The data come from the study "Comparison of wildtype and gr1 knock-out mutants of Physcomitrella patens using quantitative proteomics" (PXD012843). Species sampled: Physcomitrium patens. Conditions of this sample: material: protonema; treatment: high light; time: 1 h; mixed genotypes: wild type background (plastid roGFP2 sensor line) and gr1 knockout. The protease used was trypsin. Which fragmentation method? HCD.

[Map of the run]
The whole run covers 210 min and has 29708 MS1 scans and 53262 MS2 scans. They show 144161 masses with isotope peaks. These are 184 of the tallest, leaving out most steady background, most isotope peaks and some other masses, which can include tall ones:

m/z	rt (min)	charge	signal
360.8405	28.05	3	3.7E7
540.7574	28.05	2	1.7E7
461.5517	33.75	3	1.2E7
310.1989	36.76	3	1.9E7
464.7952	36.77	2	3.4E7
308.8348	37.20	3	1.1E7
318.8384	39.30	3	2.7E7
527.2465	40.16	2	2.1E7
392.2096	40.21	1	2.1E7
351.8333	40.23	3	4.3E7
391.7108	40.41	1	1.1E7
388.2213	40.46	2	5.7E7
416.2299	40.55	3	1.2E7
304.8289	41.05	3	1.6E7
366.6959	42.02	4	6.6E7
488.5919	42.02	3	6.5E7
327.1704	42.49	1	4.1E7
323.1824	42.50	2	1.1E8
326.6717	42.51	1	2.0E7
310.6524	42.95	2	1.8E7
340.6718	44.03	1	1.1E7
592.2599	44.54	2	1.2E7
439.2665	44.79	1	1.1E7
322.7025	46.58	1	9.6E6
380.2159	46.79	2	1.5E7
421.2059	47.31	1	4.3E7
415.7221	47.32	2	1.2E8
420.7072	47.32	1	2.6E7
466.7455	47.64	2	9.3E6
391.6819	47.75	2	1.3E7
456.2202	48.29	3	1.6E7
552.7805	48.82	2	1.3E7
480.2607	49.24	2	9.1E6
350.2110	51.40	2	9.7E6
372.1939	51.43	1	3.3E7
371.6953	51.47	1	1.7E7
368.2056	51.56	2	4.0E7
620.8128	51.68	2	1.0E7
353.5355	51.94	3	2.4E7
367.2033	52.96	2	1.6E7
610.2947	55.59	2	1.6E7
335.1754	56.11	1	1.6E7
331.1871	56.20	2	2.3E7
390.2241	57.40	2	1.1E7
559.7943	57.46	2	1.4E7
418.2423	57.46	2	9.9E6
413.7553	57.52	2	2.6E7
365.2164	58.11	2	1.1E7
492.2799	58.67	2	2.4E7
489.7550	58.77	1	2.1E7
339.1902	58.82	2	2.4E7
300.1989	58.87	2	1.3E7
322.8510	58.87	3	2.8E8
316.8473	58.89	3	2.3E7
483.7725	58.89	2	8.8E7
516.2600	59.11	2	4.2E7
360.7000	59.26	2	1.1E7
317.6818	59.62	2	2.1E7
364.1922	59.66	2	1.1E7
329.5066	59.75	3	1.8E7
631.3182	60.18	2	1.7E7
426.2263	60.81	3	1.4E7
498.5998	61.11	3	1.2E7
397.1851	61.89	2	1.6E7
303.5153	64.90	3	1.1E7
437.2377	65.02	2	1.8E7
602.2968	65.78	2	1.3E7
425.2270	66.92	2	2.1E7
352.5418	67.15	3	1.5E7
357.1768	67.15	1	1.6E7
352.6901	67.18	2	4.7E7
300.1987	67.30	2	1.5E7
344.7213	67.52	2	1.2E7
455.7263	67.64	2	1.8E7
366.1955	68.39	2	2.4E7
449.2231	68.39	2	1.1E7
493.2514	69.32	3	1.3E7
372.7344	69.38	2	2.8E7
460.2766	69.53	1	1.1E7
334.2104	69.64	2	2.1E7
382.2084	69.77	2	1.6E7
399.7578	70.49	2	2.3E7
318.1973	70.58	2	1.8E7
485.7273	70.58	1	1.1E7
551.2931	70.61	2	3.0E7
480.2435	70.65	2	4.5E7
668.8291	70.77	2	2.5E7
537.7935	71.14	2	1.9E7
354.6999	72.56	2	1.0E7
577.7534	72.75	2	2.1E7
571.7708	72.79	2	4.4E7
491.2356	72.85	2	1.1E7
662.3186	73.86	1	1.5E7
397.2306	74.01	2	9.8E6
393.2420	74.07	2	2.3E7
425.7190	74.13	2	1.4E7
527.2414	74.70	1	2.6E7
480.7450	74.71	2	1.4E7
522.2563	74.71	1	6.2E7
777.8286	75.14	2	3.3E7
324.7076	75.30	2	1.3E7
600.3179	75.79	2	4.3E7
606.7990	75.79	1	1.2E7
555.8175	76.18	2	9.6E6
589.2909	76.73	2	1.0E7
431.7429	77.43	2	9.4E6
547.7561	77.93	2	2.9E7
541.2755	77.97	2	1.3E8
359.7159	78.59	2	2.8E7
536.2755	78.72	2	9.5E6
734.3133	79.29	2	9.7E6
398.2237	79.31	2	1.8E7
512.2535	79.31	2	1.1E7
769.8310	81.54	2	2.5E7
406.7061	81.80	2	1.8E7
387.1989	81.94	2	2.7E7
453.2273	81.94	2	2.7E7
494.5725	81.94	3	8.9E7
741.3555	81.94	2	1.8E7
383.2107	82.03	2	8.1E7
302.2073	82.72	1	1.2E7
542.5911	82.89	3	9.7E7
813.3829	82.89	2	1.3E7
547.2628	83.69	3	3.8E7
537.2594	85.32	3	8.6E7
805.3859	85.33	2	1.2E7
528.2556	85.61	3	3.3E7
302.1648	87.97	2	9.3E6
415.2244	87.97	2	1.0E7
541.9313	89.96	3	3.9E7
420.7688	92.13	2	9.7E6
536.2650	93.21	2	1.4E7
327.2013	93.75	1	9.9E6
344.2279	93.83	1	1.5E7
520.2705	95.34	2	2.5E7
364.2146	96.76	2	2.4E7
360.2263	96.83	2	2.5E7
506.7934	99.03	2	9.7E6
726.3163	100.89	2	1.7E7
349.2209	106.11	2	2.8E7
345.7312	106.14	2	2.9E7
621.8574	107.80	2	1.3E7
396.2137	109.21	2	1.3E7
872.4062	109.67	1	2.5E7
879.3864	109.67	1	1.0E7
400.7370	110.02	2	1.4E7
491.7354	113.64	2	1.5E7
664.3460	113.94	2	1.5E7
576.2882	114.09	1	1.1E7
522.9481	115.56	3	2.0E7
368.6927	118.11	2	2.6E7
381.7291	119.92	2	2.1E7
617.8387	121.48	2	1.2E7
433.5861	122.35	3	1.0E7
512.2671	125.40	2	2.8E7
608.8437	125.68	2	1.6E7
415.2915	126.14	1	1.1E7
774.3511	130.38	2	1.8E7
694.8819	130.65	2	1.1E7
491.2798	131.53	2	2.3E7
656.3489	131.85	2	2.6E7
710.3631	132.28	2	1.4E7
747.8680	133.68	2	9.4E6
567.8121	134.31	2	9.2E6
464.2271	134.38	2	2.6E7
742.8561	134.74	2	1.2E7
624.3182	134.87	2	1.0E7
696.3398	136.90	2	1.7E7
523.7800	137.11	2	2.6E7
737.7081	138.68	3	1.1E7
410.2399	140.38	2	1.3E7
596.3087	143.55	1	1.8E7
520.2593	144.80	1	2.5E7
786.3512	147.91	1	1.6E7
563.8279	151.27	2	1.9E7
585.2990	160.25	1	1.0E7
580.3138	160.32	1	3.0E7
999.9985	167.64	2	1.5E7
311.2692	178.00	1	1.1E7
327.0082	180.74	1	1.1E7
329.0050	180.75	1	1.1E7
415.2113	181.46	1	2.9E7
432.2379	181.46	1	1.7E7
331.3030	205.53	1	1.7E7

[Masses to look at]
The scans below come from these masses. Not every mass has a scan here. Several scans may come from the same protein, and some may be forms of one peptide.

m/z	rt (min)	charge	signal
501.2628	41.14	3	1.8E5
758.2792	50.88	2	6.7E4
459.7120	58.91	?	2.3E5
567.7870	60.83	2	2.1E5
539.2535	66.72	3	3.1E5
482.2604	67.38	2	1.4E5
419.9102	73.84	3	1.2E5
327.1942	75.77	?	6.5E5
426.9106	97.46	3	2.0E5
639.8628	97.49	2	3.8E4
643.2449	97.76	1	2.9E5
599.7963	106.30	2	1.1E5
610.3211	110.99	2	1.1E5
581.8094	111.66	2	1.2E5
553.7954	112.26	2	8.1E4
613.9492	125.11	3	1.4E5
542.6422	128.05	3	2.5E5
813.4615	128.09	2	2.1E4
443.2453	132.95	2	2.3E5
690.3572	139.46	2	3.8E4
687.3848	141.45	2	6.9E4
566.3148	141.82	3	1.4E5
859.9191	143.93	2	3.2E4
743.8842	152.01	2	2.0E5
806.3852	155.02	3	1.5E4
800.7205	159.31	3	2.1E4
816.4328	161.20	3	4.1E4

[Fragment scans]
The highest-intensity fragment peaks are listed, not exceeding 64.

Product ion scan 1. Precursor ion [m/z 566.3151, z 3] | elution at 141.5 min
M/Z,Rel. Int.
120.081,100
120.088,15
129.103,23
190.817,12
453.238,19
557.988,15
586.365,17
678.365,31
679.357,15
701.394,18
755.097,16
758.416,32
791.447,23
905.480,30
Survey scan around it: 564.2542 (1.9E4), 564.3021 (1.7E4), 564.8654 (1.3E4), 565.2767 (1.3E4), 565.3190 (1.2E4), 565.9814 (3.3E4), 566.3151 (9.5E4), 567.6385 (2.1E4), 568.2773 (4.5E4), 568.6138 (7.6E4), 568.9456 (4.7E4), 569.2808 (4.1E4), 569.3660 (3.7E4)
What each peak is: 453.238 (y_9^2), 791.447 (b_7), 905.480 (b_8 +N), 129.103 (y_1-18)
Matches:
1. LPSSHLRNTGRSGSVK picked at isotope +1 [low, 50%]
2. anything else [low, 50%]

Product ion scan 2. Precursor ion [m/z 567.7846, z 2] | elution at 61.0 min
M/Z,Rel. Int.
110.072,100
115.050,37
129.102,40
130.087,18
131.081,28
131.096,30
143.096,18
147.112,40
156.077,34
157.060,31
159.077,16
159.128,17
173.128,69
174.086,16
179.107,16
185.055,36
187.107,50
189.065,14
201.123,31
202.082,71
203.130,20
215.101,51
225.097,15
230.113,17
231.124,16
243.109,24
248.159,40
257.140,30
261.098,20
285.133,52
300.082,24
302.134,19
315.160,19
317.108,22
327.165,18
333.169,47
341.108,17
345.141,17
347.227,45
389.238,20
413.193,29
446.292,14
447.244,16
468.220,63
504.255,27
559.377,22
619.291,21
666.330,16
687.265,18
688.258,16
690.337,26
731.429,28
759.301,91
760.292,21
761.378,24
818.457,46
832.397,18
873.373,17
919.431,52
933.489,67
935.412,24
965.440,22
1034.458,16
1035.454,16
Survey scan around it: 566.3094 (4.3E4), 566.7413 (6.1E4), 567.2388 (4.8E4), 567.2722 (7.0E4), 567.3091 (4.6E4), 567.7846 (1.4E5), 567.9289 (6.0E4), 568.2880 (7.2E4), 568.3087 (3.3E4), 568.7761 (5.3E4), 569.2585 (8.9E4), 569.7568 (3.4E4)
What each peak is: 147.112 (y_1 +K), 248.159 (y_2 +T), 347.227 (y_3 +V), 446.292 (y_4 +V), 559.377 (y_5 +L), 731.429 (y_7 +GD), 818.457 (y_8 +S), 933.489 (y_9 +D), 202.082 (b_2 +SN), 317.108 (b_3 +D), 129.102 (y_1-18), 130.087 (y_1-17), 185.055 (b_2-17), 300.082 (b_3-17), 174.086 (a_2)
Matches:
1. SNDSGDLVVTK [very high, 99%]
Looks chimeric with: VDSAAADDLEK, 2+, precursor 567.27. Ions: 215.101 (b_2), 302.134 (b_3), 389.238 (y_3), 619.291 (y_5), 832.397 (y_8), 919.431 (y_9), 1034.458 (y_10)

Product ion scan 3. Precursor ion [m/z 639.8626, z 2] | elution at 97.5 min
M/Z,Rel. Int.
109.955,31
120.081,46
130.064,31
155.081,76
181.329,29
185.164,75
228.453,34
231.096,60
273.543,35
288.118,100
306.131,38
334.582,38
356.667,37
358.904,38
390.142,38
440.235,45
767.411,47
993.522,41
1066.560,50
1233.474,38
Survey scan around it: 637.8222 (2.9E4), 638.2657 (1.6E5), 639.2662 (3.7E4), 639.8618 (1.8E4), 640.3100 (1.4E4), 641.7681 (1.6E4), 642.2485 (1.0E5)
What each peak is: 440.235 (y_4), 767.411 (y_7 +VLD), 1066.560 (y_10 +EGL), 185.164 (a_2)
Matches:
1. LVEGLVLDHGAR [high, 90%]

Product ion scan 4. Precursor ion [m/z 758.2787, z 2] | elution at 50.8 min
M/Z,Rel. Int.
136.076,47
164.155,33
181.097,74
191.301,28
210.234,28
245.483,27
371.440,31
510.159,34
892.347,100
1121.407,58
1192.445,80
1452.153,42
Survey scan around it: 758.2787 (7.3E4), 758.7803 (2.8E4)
What each peak is: 892.347 (y_7), 1121.407 (y_9 +DN), 1192.445 (y_10 +A), 510.159 (b_4), 136.076 (immonium Y)
Matches:
1. YC(+57.02)ADNPESDEC(+57.02)R [high, 90%]

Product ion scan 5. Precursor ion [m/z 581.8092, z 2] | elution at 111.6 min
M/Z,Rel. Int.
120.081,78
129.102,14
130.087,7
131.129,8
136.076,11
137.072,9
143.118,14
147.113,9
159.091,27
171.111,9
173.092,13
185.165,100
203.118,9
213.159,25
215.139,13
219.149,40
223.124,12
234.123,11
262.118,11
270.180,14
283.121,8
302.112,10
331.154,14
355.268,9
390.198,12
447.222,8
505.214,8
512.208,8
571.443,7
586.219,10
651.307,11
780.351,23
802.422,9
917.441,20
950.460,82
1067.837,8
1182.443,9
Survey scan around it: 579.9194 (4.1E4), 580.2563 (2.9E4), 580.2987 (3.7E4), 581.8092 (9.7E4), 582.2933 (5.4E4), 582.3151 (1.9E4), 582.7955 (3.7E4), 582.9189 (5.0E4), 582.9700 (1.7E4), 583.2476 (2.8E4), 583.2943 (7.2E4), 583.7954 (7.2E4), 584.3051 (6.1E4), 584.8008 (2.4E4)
What each peak is: 147.113 (y_1 +K), 390.198 (y_3 +NE), 651.307 (y_5 +FN), 780.351 (y_6 +E), 447.222 (y_7^2 +L), 950.460 (y_8 +G), 213.159 (b_2 +IV), 270.180 (b_3 +G), 129.102 (y_1-18), 130.087 (y_1-17), 185.165 (a_2), 143.118 (int GL-28), 171.111 (int GL), 234.123 (int FN-28), 262.118 (int FN), 120.081 (immonium F)
Matches:
1. IVGLEFNNEK [very high, 99%]

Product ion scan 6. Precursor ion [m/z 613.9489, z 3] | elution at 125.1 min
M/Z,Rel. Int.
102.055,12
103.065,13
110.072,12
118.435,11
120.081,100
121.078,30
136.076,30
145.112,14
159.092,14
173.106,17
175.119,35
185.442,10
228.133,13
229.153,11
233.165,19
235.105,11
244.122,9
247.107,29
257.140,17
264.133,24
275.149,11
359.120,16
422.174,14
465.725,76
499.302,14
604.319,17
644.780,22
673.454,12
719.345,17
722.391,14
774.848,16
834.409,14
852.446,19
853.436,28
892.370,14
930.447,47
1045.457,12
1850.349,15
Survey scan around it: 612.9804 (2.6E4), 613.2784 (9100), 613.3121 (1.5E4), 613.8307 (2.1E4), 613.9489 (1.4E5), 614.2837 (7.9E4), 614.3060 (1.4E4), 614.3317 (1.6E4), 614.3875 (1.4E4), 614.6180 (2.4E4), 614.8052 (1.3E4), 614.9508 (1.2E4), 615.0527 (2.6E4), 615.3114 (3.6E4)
What each peak is: 175.119 (y_1 +R), 604.319 (y_4 +WKD), 719.345 (y_5 +D), 930.447 (y_7 +PN), 465.725 (y_7^2), 1045.457 (y_8 +D), 644.780 (y_10^2 +NE), 774.848 (y_12^2 +FL), 422.174 (b_3-17), 892.370 (b_7-18), 264.133 (a_2), 228.133 (int LN), 359.120 (int NED), 102.055 (immonium E), 120.081 (immonium F), 136.076 (immonium Y), 159.092 (immonium W)
Matches:
1. QYFLNEDPNDWKDR [very high, 99%]

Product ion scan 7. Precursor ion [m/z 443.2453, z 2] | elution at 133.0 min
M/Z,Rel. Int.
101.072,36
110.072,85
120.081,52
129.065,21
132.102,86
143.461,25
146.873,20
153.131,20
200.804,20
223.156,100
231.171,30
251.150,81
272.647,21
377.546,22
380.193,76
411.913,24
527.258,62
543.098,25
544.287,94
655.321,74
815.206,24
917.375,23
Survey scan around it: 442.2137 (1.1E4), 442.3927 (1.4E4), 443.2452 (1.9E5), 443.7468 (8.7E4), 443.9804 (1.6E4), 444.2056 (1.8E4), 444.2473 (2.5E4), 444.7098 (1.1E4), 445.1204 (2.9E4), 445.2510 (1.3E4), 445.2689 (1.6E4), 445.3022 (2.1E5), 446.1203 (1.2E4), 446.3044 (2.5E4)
What each peak is: 132.102 (y_1 +L), 231.171 (y_2 +V), 251.150 (b_2 +HI), 380.193 (b_3 +E), 527.258 (b_4 +F), 655.321 (b_5 +Q), 223.156 (a_2), 101.072 (immonium Q), 110.072 (immonium H), 120.081 (immonium F)
Matches:
1. HIEFQVL [very high, 98%]

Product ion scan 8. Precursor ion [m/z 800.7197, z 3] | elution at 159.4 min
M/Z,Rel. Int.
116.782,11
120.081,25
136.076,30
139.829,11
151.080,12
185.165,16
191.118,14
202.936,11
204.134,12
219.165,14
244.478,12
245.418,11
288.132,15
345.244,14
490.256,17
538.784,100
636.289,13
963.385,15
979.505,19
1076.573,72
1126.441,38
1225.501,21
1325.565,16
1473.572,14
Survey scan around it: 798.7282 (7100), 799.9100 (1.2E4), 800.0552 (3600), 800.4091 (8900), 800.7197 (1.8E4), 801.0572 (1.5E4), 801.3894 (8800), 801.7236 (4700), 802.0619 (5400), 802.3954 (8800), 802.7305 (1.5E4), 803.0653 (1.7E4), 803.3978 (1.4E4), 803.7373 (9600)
What each peak is: 204.134 (y_2 +GK), 979.505 (y_9), 490.256 (y_9^2), 1076.573 (y_10 +P), 538.784 (y_10^2), 963.385 (b_8), 1126.441 (b_9 +Y), 1225.501 (b_10 +V), 136.076 (immonium Y)
Matches:
1. MDSHIYTDYVVPPSYDSLLGK [high, 90%]

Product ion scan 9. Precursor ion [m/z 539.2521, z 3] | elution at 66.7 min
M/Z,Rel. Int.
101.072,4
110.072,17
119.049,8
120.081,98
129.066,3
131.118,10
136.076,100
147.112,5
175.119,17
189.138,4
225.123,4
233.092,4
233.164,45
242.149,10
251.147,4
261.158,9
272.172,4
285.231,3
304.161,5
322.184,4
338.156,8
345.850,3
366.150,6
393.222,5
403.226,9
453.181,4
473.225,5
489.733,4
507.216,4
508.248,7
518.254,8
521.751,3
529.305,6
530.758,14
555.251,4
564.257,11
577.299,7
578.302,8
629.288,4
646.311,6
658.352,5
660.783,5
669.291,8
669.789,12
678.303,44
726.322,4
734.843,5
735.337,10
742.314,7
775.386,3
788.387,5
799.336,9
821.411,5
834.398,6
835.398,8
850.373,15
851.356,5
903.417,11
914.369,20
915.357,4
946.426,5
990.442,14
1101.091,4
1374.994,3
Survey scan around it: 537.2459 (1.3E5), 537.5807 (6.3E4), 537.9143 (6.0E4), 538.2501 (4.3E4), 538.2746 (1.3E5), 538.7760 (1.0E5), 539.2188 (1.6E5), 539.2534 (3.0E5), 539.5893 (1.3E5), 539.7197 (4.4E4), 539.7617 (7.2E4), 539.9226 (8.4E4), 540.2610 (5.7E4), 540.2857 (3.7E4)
What each peak is: 175.119 (y_1 +R), 304.161 (y_2 +E), 403.226 (y_3 +V), 518.254 (y_4 +D), 646.311 (y_5 +Q), 788.387 (y_7 +AA), 903.417 (y_8 +D), 990.442 (y_9 +S), 564.257 (y_10^2 +H), 678.303 (y_13^2 +GGN), 734.843 (y_14^2 +L), 261.158 (b_2 +FL), 629.288 (y_5-17), 555.251 (y_10-18^2), 669.291 (y_13-18^2), 669.789 (y_13-17^2), 726.322 (y_14-17^2), 233.164 (a_2), 366.150 (int GGNH), 101.072 (immonium Q), 110.072 (immonium H), 120.081 (immonium F)
Matches:
1. FLGGNHSDAAQDVER [very high, 99%]

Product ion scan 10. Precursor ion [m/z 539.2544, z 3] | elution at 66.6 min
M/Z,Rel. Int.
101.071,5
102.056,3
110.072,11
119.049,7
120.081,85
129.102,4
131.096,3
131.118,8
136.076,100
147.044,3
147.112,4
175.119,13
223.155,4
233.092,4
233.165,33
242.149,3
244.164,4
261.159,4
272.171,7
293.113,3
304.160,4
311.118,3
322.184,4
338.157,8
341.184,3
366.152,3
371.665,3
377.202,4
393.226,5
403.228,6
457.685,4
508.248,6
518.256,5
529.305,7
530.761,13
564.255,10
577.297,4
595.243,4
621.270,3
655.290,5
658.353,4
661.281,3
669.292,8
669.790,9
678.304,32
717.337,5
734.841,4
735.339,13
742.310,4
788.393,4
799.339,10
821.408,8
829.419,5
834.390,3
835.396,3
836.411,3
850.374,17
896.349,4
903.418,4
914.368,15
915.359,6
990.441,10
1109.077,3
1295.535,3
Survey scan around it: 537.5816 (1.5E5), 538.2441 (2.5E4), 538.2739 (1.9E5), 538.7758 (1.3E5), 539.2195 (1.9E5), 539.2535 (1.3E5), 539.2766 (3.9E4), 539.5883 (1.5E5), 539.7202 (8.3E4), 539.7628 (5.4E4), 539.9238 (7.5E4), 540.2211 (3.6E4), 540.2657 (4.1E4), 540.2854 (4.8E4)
Same precursor as scan 9 and at about the same time. The peaks in common include scan 9's y_3, y_4, y_7, y_8, y_9, y_10^2, y_13^2 and y_14^2.
What each peak is: 175.119 (y_1 +R), 304.160 (y_2 +E), 403.228 (y_3 +V), 518.256 (y_4 +D), 788.393 (y_7 +AAQ), 903.418 (y_8 +D), 990.441 (y_9 +S), 564.255 (y_10^2 +H), 621.270 (y_11^2 +N), 678.304 (y_13^2 +GG), 734.841 (y_14^2 +L), 261.159 (b_2 +FL), 669.292 (y_13-18^2), 669.790 (y_13-17^2), 233.165 (a_2), 366.152 (int GGNH), 101.071 (immonium Q), 102.056 (immonium E), 110.072 (immonium H), 120.081 (immonium F)
Matches:
1. FLGGNHSDAAQDVER [very high, 99%]

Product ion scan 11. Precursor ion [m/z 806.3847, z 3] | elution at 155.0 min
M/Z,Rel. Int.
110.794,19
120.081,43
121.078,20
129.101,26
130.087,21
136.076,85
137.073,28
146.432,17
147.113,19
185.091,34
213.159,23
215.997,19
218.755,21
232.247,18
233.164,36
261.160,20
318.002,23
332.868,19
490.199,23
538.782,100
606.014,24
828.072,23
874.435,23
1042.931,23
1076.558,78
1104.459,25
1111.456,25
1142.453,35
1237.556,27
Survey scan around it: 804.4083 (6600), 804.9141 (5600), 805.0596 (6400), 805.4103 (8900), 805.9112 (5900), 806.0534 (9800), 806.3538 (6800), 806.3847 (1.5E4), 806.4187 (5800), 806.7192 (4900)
What each peak is: 147.113 (y_1 +K), 1076.558 (y_10), 538.782 (y_10^2), 490.199 (b_8^2), 1142.453 (b_9 +Y), 129.101 (y_1-18), 130.087 (y_1-17), 185.091 (int PS), 136.076 (immonium Y)
Matches:
1. M(+15.99)DSHIYTDYVVPPSYDSLLGK picked at isotope +1 [low, 60%]
2. anything else [low, 40%]

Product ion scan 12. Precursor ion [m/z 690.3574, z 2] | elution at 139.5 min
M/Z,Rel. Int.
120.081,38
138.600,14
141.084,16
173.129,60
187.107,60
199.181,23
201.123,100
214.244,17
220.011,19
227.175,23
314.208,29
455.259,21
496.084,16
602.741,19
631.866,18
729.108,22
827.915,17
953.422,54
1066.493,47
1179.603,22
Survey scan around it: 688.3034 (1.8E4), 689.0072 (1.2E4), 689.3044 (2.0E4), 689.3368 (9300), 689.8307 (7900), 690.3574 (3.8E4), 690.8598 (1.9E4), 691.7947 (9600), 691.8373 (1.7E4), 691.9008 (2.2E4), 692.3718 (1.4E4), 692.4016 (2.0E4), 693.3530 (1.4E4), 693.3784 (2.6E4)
What each peak is: 953.422 (y_8), 1066.493 (y_9 +L), 1179.603 (y_10 +L), 201.123 (b_2 +SL), 314.208 (b_3 +L), 173.129 (a_2), 199.181 (int LL-28), 227.175 (int LL), 120.081 (immonium F)
Matches:
1. SLLLDDTAEQFK [high, 90%]

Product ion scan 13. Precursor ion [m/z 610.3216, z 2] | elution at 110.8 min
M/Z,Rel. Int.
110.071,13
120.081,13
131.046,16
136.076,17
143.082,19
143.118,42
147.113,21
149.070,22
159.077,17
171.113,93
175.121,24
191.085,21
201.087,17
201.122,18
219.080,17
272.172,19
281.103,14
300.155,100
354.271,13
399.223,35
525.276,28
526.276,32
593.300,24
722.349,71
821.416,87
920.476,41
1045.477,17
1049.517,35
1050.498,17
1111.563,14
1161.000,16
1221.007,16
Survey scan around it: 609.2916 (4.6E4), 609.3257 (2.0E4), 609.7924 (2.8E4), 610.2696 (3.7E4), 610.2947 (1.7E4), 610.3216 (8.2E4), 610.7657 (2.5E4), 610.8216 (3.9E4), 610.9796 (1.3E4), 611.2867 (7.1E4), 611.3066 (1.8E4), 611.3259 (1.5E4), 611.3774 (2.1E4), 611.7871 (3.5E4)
What each peak is: 175.121 (y_1 +R), 272.172 (y_2 +P), 593.300 (y_5 +SFS), 722.349 (y_6 +E), 821.416 (y_7 +V), 920.476 (y_8 +V), 1049.517 (y_9 +E), 525.276 (y_9^2), 171.113 (b_2 +VA), 300.155 (b_3 +E), 399.223 (b_4 +V), 143.118 (a_2), 201.087 (int AE), 120.081 (immonium F)
Matches:
1. VAEVVESFSPR [very high, 99%]

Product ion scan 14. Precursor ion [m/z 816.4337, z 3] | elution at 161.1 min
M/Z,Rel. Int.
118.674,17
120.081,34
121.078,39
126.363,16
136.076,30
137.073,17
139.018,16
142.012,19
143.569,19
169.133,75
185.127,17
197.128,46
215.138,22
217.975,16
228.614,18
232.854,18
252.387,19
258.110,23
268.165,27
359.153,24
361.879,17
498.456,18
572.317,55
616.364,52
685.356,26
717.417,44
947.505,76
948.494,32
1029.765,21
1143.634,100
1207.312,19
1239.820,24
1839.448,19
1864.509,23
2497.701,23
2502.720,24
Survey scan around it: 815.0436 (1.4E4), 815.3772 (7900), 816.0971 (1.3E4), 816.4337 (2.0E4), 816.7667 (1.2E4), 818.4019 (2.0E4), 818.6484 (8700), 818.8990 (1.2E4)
What each peak is: 616.364 (y_6), 717.417 (y_7 +T), 947.505 (y_9 +TE), 1143.634 (y_11 +PV), 572.317 (y_11^2), 185.127 (b_2 +AL), 685.356 (b_8), 268.165 (b_3-18), 258.110 (int AGE), 120.081 (immonium F)
Matches:
1. ALTAAGEAFSVGDLPVTETPVATTK picked at isotope +1 [high, 90%]

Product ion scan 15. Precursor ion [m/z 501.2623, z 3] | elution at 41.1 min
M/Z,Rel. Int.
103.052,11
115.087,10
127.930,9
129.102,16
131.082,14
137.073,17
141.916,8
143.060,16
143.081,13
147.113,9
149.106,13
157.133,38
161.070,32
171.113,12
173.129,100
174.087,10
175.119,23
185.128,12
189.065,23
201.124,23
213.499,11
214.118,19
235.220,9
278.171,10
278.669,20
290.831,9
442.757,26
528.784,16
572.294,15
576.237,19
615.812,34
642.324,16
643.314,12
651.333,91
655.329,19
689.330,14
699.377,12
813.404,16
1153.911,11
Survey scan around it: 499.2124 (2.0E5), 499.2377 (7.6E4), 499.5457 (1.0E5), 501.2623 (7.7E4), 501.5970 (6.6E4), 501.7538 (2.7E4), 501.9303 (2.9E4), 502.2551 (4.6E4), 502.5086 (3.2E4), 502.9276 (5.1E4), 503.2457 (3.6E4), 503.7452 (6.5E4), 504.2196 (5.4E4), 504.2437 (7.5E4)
What each peak is: 175.119 (y_1 +R), 278.669 (y_4^2 +QRP), 442.757 (y_7^2 +VTQ), 528.784 (y_9^2 +GD), 572.294 (y_10^2 +S), 651.333 (y_12^2 +AS), 201.124 (b_2 +TV), 615.812 (b_12^2), 642.324 (y_12-18^2), 655.329 (b_13-18^2), 173.129 (a_2), 171.113 (int VA)
Matches:
1. TVASSGDVTQQRPR [very high, 99%]

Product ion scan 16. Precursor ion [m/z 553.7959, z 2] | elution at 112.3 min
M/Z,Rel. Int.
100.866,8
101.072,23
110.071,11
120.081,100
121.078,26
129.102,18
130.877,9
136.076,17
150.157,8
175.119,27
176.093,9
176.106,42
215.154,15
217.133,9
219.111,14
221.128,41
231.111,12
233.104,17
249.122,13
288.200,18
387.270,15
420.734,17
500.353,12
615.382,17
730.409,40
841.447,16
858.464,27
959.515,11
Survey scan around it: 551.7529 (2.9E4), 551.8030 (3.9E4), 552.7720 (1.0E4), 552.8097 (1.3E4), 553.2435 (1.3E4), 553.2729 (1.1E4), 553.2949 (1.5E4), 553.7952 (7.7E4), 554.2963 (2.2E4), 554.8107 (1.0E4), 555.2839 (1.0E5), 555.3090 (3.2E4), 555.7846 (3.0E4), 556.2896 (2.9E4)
What each peak is: 175.119 (y_1 +R), 288.200 (y_2 +L), 387.270 (y_3 +V), 500.353 (y_4 +I), 615.382 (y_5 +D), 730.409 (y_6 +D), 858.464 (y_7 +Q), 959.515 (y_8 +T), 249.122 (b_2 +FT), 841.447 (y_7-17), 420.734 (y_7-18^2), 231.111 (b_2-18), 221.128 (a_2), 101.072 (immonium Q), 120.081 (immonium F)
Matches:
1. FTQDDIVLR [very high, 99%]

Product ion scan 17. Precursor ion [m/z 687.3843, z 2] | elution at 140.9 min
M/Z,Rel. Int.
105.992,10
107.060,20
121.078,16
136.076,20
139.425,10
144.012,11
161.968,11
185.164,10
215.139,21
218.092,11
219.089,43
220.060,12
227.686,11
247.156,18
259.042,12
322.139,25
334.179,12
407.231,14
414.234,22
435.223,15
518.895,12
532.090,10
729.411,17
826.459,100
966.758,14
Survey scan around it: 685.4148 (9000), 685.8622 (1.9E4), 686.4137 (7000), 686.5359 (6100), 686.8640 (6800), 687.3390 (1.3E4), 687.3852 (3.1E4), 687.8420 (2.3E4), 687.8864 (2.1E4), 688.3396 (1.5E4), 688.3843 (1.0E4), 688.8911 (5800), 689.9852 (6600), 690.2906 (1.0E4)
What each peak is: 729.411 (y_7), 826.459 (y_8 +P), 215.139 (b_2 +IT), 435.223 (b_4 +GY), 407.231 (a_4), 322.139 (int TGY), 136.076 (immonium Y)
Matches:
1. ITGYLPPGGPFVR [high, 90%]

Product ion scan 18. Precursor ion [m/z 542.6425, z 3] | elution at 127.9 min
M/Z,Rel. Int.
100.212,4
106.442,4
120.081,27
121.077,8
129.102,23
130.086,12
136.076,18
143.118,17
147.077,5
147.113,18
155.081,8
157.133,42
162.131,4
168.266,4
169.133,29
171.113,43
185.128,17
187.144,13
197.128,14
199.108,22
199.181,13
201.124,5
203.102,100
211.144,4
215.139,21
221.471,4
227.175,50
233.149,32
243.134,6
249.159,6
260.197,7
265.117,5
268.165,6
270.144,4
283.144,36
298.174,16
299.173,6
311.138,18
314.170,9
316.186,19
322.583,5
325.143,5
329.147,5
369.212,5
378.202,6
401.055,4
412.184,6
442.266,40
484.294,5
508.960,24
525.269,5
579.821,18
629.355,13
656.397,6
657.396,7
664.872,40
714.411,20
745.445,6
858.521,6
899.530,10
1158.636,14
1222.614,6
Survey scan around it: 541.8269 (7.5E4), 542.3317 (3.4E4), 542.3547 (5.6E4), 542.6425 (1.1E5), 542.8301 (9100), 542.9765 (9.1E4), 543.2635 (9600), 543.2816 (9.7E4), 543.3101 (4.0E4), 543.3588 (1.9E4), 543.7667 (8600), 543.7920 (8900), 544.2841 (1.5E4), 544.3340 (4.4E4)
What each peak is: 147.113 (y_1 +K), 260.197 (y_2 +L), 187.144 (y_3^2 +L), 745.445 (y_6 +DKE), 858.521 (y_7 +L), 1158.636 (y_10 +GDQ), 579.821 (y_10^2), 629.355 (y_11^2 +V), 664.872 (y_12^2 +A), 714.411 (y_13^2 +V), 508.960 (y_14^3 +P), 199.108 (b_2 +TP), 298.174 (b_3 +V), 369.212 (b_4 +A), 129.102 (y_1-18), 130.086 (y_1-17), 171.113 (a_2), 268.165 (int PVA)
Matches:
1. TPVAVGDQLDKELLK [very high, 99%]

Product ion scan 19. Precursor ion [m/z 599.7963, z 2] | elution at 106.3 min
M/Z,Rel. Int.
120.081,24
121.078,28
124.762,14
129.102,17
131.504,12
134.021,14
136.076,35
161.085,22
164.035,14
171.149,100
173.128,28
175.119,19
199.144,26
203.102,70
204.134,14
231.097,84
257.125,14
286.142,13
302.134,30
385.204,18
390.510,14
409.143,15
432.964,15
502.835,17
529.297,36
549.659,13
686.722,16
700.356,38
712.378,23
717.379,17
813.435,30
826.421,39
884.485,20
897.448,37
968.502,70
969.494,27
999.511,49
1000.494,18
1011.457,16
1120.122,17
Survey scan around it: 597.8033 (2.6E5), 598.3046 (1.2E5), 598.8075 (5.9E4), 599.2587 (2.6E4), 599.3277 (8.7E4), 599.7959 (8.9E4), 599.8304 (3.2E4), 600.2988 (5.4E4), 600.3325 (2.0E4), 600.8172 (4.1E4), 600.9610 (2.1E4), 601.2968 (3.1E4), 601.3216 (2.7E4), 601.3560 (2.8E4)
What each peak is: 175.119 (y_1 +R), 712.378 (y_6), 826.421 (y_7 +N), 897.448 (y_8 +A), 968.502 (y_9 +A), 231.097 (b_2 +TE), 302.134 (b_3 +A), 203.102 (a_2), 257.125 (int AAN), 120.081 (immonium F), 136.076 (immonium Y)
Matches:
1. TEAANLGFGYR [very high, 99%]

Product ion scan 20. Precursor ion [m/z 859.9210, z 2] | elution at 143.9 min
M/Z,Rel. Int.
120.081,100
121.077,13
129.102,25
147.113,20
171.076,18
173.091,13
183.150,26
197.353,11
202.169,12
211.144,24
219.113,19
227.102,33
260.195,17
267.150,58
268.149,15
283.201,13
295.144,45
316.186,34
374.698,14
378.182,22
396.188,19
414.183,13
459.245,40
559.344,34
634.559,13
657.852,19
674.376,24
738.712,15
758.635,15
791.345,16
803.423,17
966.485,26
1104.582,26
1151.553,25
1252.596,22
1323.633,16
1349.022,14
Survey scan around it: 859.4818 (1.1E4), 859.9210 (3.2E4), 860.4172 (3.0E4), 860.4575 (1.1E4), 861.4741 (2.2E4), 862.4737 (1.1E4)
What each peak is: 147.113 (y_1 +K), 260.195 (y_2 +L), 559.344 (y_5 +GEL), 674.376 (y_6 +N(+0.98)), 803.423 (y_7 +E), 966.485 (y_8 +Y), 1151.553 (y_10 +GQ), 1252.596 (y_11 +T), 1323.633 (y_12 +A), 295.144 (b_2 +FF), 396.188 (b_3 +T), 129.102 (y_1-18), 378.182 (b_3-18), 267.150 (a_2), 173.091 (int TA), 120.081 (immonium F)
Matches:
1. FFTATGQYEN(+0.98)GELLK [very high, 99%]

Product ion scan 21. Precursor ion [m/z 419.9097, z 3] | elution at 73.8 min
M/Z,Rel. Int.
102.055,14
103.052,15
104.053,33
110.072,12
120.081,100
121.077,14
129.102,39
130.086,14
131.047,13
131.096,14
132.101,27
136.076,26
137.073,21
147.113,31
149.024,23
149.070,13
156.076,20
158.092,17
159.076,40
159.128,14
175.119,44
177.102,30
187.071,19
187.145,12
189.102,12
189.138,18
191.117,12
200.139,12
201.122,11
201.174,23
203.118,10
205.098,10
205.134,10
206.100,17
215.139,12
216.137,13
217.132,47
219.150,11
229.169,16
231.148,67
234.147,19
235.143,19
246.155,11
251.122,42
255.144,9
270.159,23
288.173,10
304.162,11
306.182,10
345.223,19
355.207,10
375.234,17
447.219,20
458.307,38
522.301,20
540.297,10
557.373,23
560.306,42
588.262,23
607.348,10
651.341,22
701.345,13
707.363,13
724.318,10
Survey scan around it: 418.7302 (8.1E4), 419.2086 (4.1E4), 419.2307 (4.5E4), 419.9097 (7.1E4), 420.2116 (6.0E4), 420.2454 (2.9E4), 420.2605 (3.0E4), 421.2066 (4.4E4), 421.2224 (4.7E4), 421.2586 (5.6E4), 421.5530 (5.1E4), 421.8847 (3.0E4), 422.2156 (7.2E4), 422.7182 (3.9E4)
What each peak is: 175.119 (y_1 +R), 246.155 (y_2 +A), 345.223 (y_3 +V), 458.307 (y_4 +I), 557.373 (y_5 +V), 588.262 (b_6), 701.345 (b_7 +I), 158.092 (y_1-17), 102.055 (immonium E)
Matches:
1. KEAGSDIVIVAR [high, 90%]

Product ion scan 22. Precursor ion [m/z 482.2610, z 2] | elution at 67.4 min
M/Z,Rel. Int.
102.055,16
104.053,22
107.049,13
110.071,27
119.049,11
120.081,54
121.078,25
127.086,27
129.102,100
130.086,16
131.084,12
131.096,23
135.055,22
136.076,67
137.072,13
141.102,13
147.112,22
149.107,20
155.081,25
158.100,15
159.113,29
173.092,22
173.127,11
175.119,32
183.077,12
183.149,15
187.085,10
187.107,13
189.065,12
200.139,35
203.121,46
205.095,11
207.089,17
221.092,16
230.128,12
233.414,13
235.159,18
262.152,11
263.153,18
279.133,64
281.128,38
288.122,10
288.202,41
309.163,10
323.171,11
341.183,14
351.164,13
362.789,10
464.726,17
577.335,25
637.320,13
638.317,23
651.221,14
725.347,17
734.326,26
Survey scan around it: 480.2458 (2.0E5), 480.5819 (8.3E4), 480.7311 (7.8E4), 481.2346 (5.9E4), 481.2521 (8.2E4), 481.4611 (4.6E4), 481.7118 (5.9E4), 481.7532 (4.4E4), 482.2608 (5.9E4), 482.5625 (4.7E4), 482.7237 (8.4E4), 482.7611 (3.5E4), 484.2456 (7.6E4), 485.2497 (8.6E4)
What each peak is: no assignments
Matches: none found

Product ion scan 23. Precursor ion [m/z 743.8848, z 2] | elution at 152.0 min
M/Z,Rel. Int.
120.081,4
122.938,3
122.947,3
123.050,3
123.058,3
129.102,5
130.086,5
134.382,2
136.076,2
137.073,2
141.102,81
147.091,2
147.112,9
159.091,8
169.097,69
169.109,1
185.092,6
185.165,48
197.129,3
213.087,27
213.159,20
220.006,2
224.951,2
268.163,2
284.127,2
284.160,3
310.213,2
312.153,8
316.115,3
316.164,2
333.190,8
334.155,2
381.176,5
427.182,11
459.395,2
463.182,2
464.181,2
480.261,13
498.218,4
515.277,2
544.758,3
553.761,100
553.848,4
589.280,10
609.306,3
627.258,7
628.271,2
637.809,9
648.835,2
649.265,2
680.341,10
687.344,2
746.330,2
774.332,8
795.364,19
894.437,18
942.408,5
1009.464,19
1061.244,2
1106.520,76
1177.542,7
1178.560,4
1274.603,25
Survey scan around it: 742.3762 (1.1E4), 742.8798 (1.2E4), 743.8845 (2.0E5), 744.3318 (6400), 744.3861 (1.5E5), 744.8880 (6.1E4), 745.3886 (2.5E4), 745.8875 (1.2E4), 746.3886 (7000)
What each peak is: 147.112 (y_1 +K), 333.190 (y_2 +W), 480.261 (y_3 +F), 609.306 (y_4 +E), 680.341 (y_5 +A), 795.364 (y_6 +D), 894.437 (y_7 +V), 1009.464 (y_8 +D), 1106.520 (y_9 +P), 553.761 (y_9^2), 1177.542 (y_10 +A), 589.280 (y_10^2), 1274.603 (y_11 +P), 637.809 (y_11^2), 687.344 (y_12^2 +V), 213.159 (b_2 +IV), 310.213 (b_3 +P), 129.102 (y_1-18), 130.086 (y_1-17), 316.164 (y_2-17), 544.758 (y_9-18^2), 185.165 (a_2), 141.102 (int PA-28), 169.097 (int PA), 185.092 (int PD-28), 197.129 (int VP), 213.087 (int PD), 312.153 (int PDV), 316.115 (int DAE), 334.155 (int FW), 381.176 (int PAPD), 427.182 (int PDVD), 463.182 (int DAEF), 498.218 (int PDVDA), 627.258 (int PDVDAE), 120.081 (immonium F), 159.091 (immonium W)
Matches:
1. IVPAPDVDAEFWK [very high, 99%]

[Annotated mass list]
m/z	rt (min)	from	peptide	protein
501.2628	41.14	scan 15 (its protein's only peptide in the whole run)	TVASSGDVTQQRPR	Deubiquitinating enzyme MINDY-3/4 conserved domain-containing protein (A0A2K1KG53) (rests on one peptide)
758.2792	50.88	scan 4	YC(+57.02)ADNPESDEC(+57.02)R	CP12 domain-containing protein (A0A2K1KUG4)
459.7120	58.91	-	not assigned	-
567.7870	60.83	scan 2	SNDSGDLVVTK	Imidazole glycerol phosphate synthase hisHF (A9S2M5)
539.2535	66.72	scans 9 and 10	FLGGNHSDAAQDVER	Imidazole glycerol phosphate synthase hisHF (A9S2M5)
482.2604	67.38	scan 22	not assigned	-
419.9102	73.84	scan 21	KEAGSDIVIVAR	Isocitrate lyase (A0A7I4D678)
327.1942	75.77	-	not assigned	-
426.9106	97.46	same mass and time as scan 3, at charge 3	LVEGLVLDHGAR	Uncharacterized protein (A9SYM5)
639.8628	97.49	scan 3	LVEGLVLDHGAR	Uncharacterized protein (A9SYM5)
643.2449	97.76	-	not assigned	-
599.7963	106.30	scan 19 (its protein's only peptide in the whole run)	TEAANLGFGYR	Rhodanese domain-containing protein (A0A2K1KBU3) (rests on one peptide)
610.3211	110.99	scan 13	VAEVVESFSPR	Isocitrate lyase (A0A7I4D678)
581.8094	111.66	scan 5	IVGLEFNNEK	Reverse transcriptase domain-containing protein (A0A7I4DFT0)
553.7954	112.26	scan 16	FTQDDIVLR	a variant or close relative of Biotin carboxylase (A0A2K1IFI4)
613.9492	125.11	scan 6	QYFLNEDPNDWKDR	Reverse transcriptase domain-containing protein (A0A7I4DFT0)
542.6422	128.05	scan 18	TPVAVGDQLDKELLK	Uncharacterized protein (A9SYM5)
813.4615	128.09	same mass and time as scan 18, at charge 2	TPVAVGDQLDKELLK	Uncharacterized protein (A9SYM5)
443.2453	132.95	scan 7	HIEFQVL	Biotin carboxylase (A0A2K1IFI4)
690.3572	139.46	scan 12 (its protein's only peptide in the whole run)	SLLLDDTAEQFK	Isovaleryl-CoA dehydrogenase, mitochondrial (A0A7I4B500) (rests on one peptide)
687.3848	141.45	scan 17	ITGYLPPGGPFVR	Biotin carboxylase (A0A2K1IFI4)
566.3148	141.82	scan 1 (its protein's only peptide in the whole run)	LPSSHLRNTGRSGSVK picked at isotope +1 (uncertain)	COV1-like protein (A0A7I4F4J6), if the peptide is right (rests on one peptide)
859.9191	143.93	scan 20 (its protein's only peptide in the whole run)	FFTATGQYEN(+0.98)GELLK	Uncharacterized protein (A0A2K1IZJ7) (rests on one peptide)
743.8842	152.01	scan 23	IVPAPDVDAEFWK	Sugar phosphate transporter domain-containing protein (A0A2K1JQU0)
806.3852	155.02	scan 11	M(+15.99)DSHIYTDYVVPPSYDSLLGK picked at isotope +1 (uncertain)	Biotin carboxylase (A0A2K1IFI4), if the peptide is right
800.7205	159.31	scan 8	MDSHIYTDYVVPPSYDSLLGK	Biotin carboxylase (A0A2K1IFI4)
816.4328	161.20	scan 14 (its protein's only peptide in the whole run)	ALTAAGEAFSVGDLPVTETPVATTK picked at isotope +1	Uncharacterized protein (A0A2K1IZJ7) (rests on one peptide)

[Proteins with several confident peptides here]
- Scans 2, 9 and 10: 2 peptides of Imidazole glycerol phosphate synthase hisHF (LOC112291012, A9S2M5). These scans cover residues 277-291 and 316-326 of its 617 residues.
- Scans 3 and 18: 2 peptides of Uncharacterized protein (LOC112288798, A9SYM5). These scans cover residues 138-152 and 209-220 of its 534 residues.
- Scans 5 and 6: 2 peptides of Reverse transcriptase domain-containing protein (LOC112279901, A0A7I4DFT0). These scans cover residues 371-384 and 583-592 of its 908 residues.
- Scans 7, 8, 16 and 17: 4 peptides of Biotin carboxylase (LOC112276517, A0A2K1IFI4) or of its close relatives. Scan 11 may belong here too.
- Scans 13 and 21: 2 peptides of Isocitrate lyase (LOC112279180, A0A7I4D678). These scans cover residues 236-247 and 427-437 of its 525 residues.
- Scans 14 and 20: 2 peptides of Uncharacterized protein (LOC112295004, A0A2K1IZJ7). These scans cover residues 194-208 and 212-236 of its 329 residues.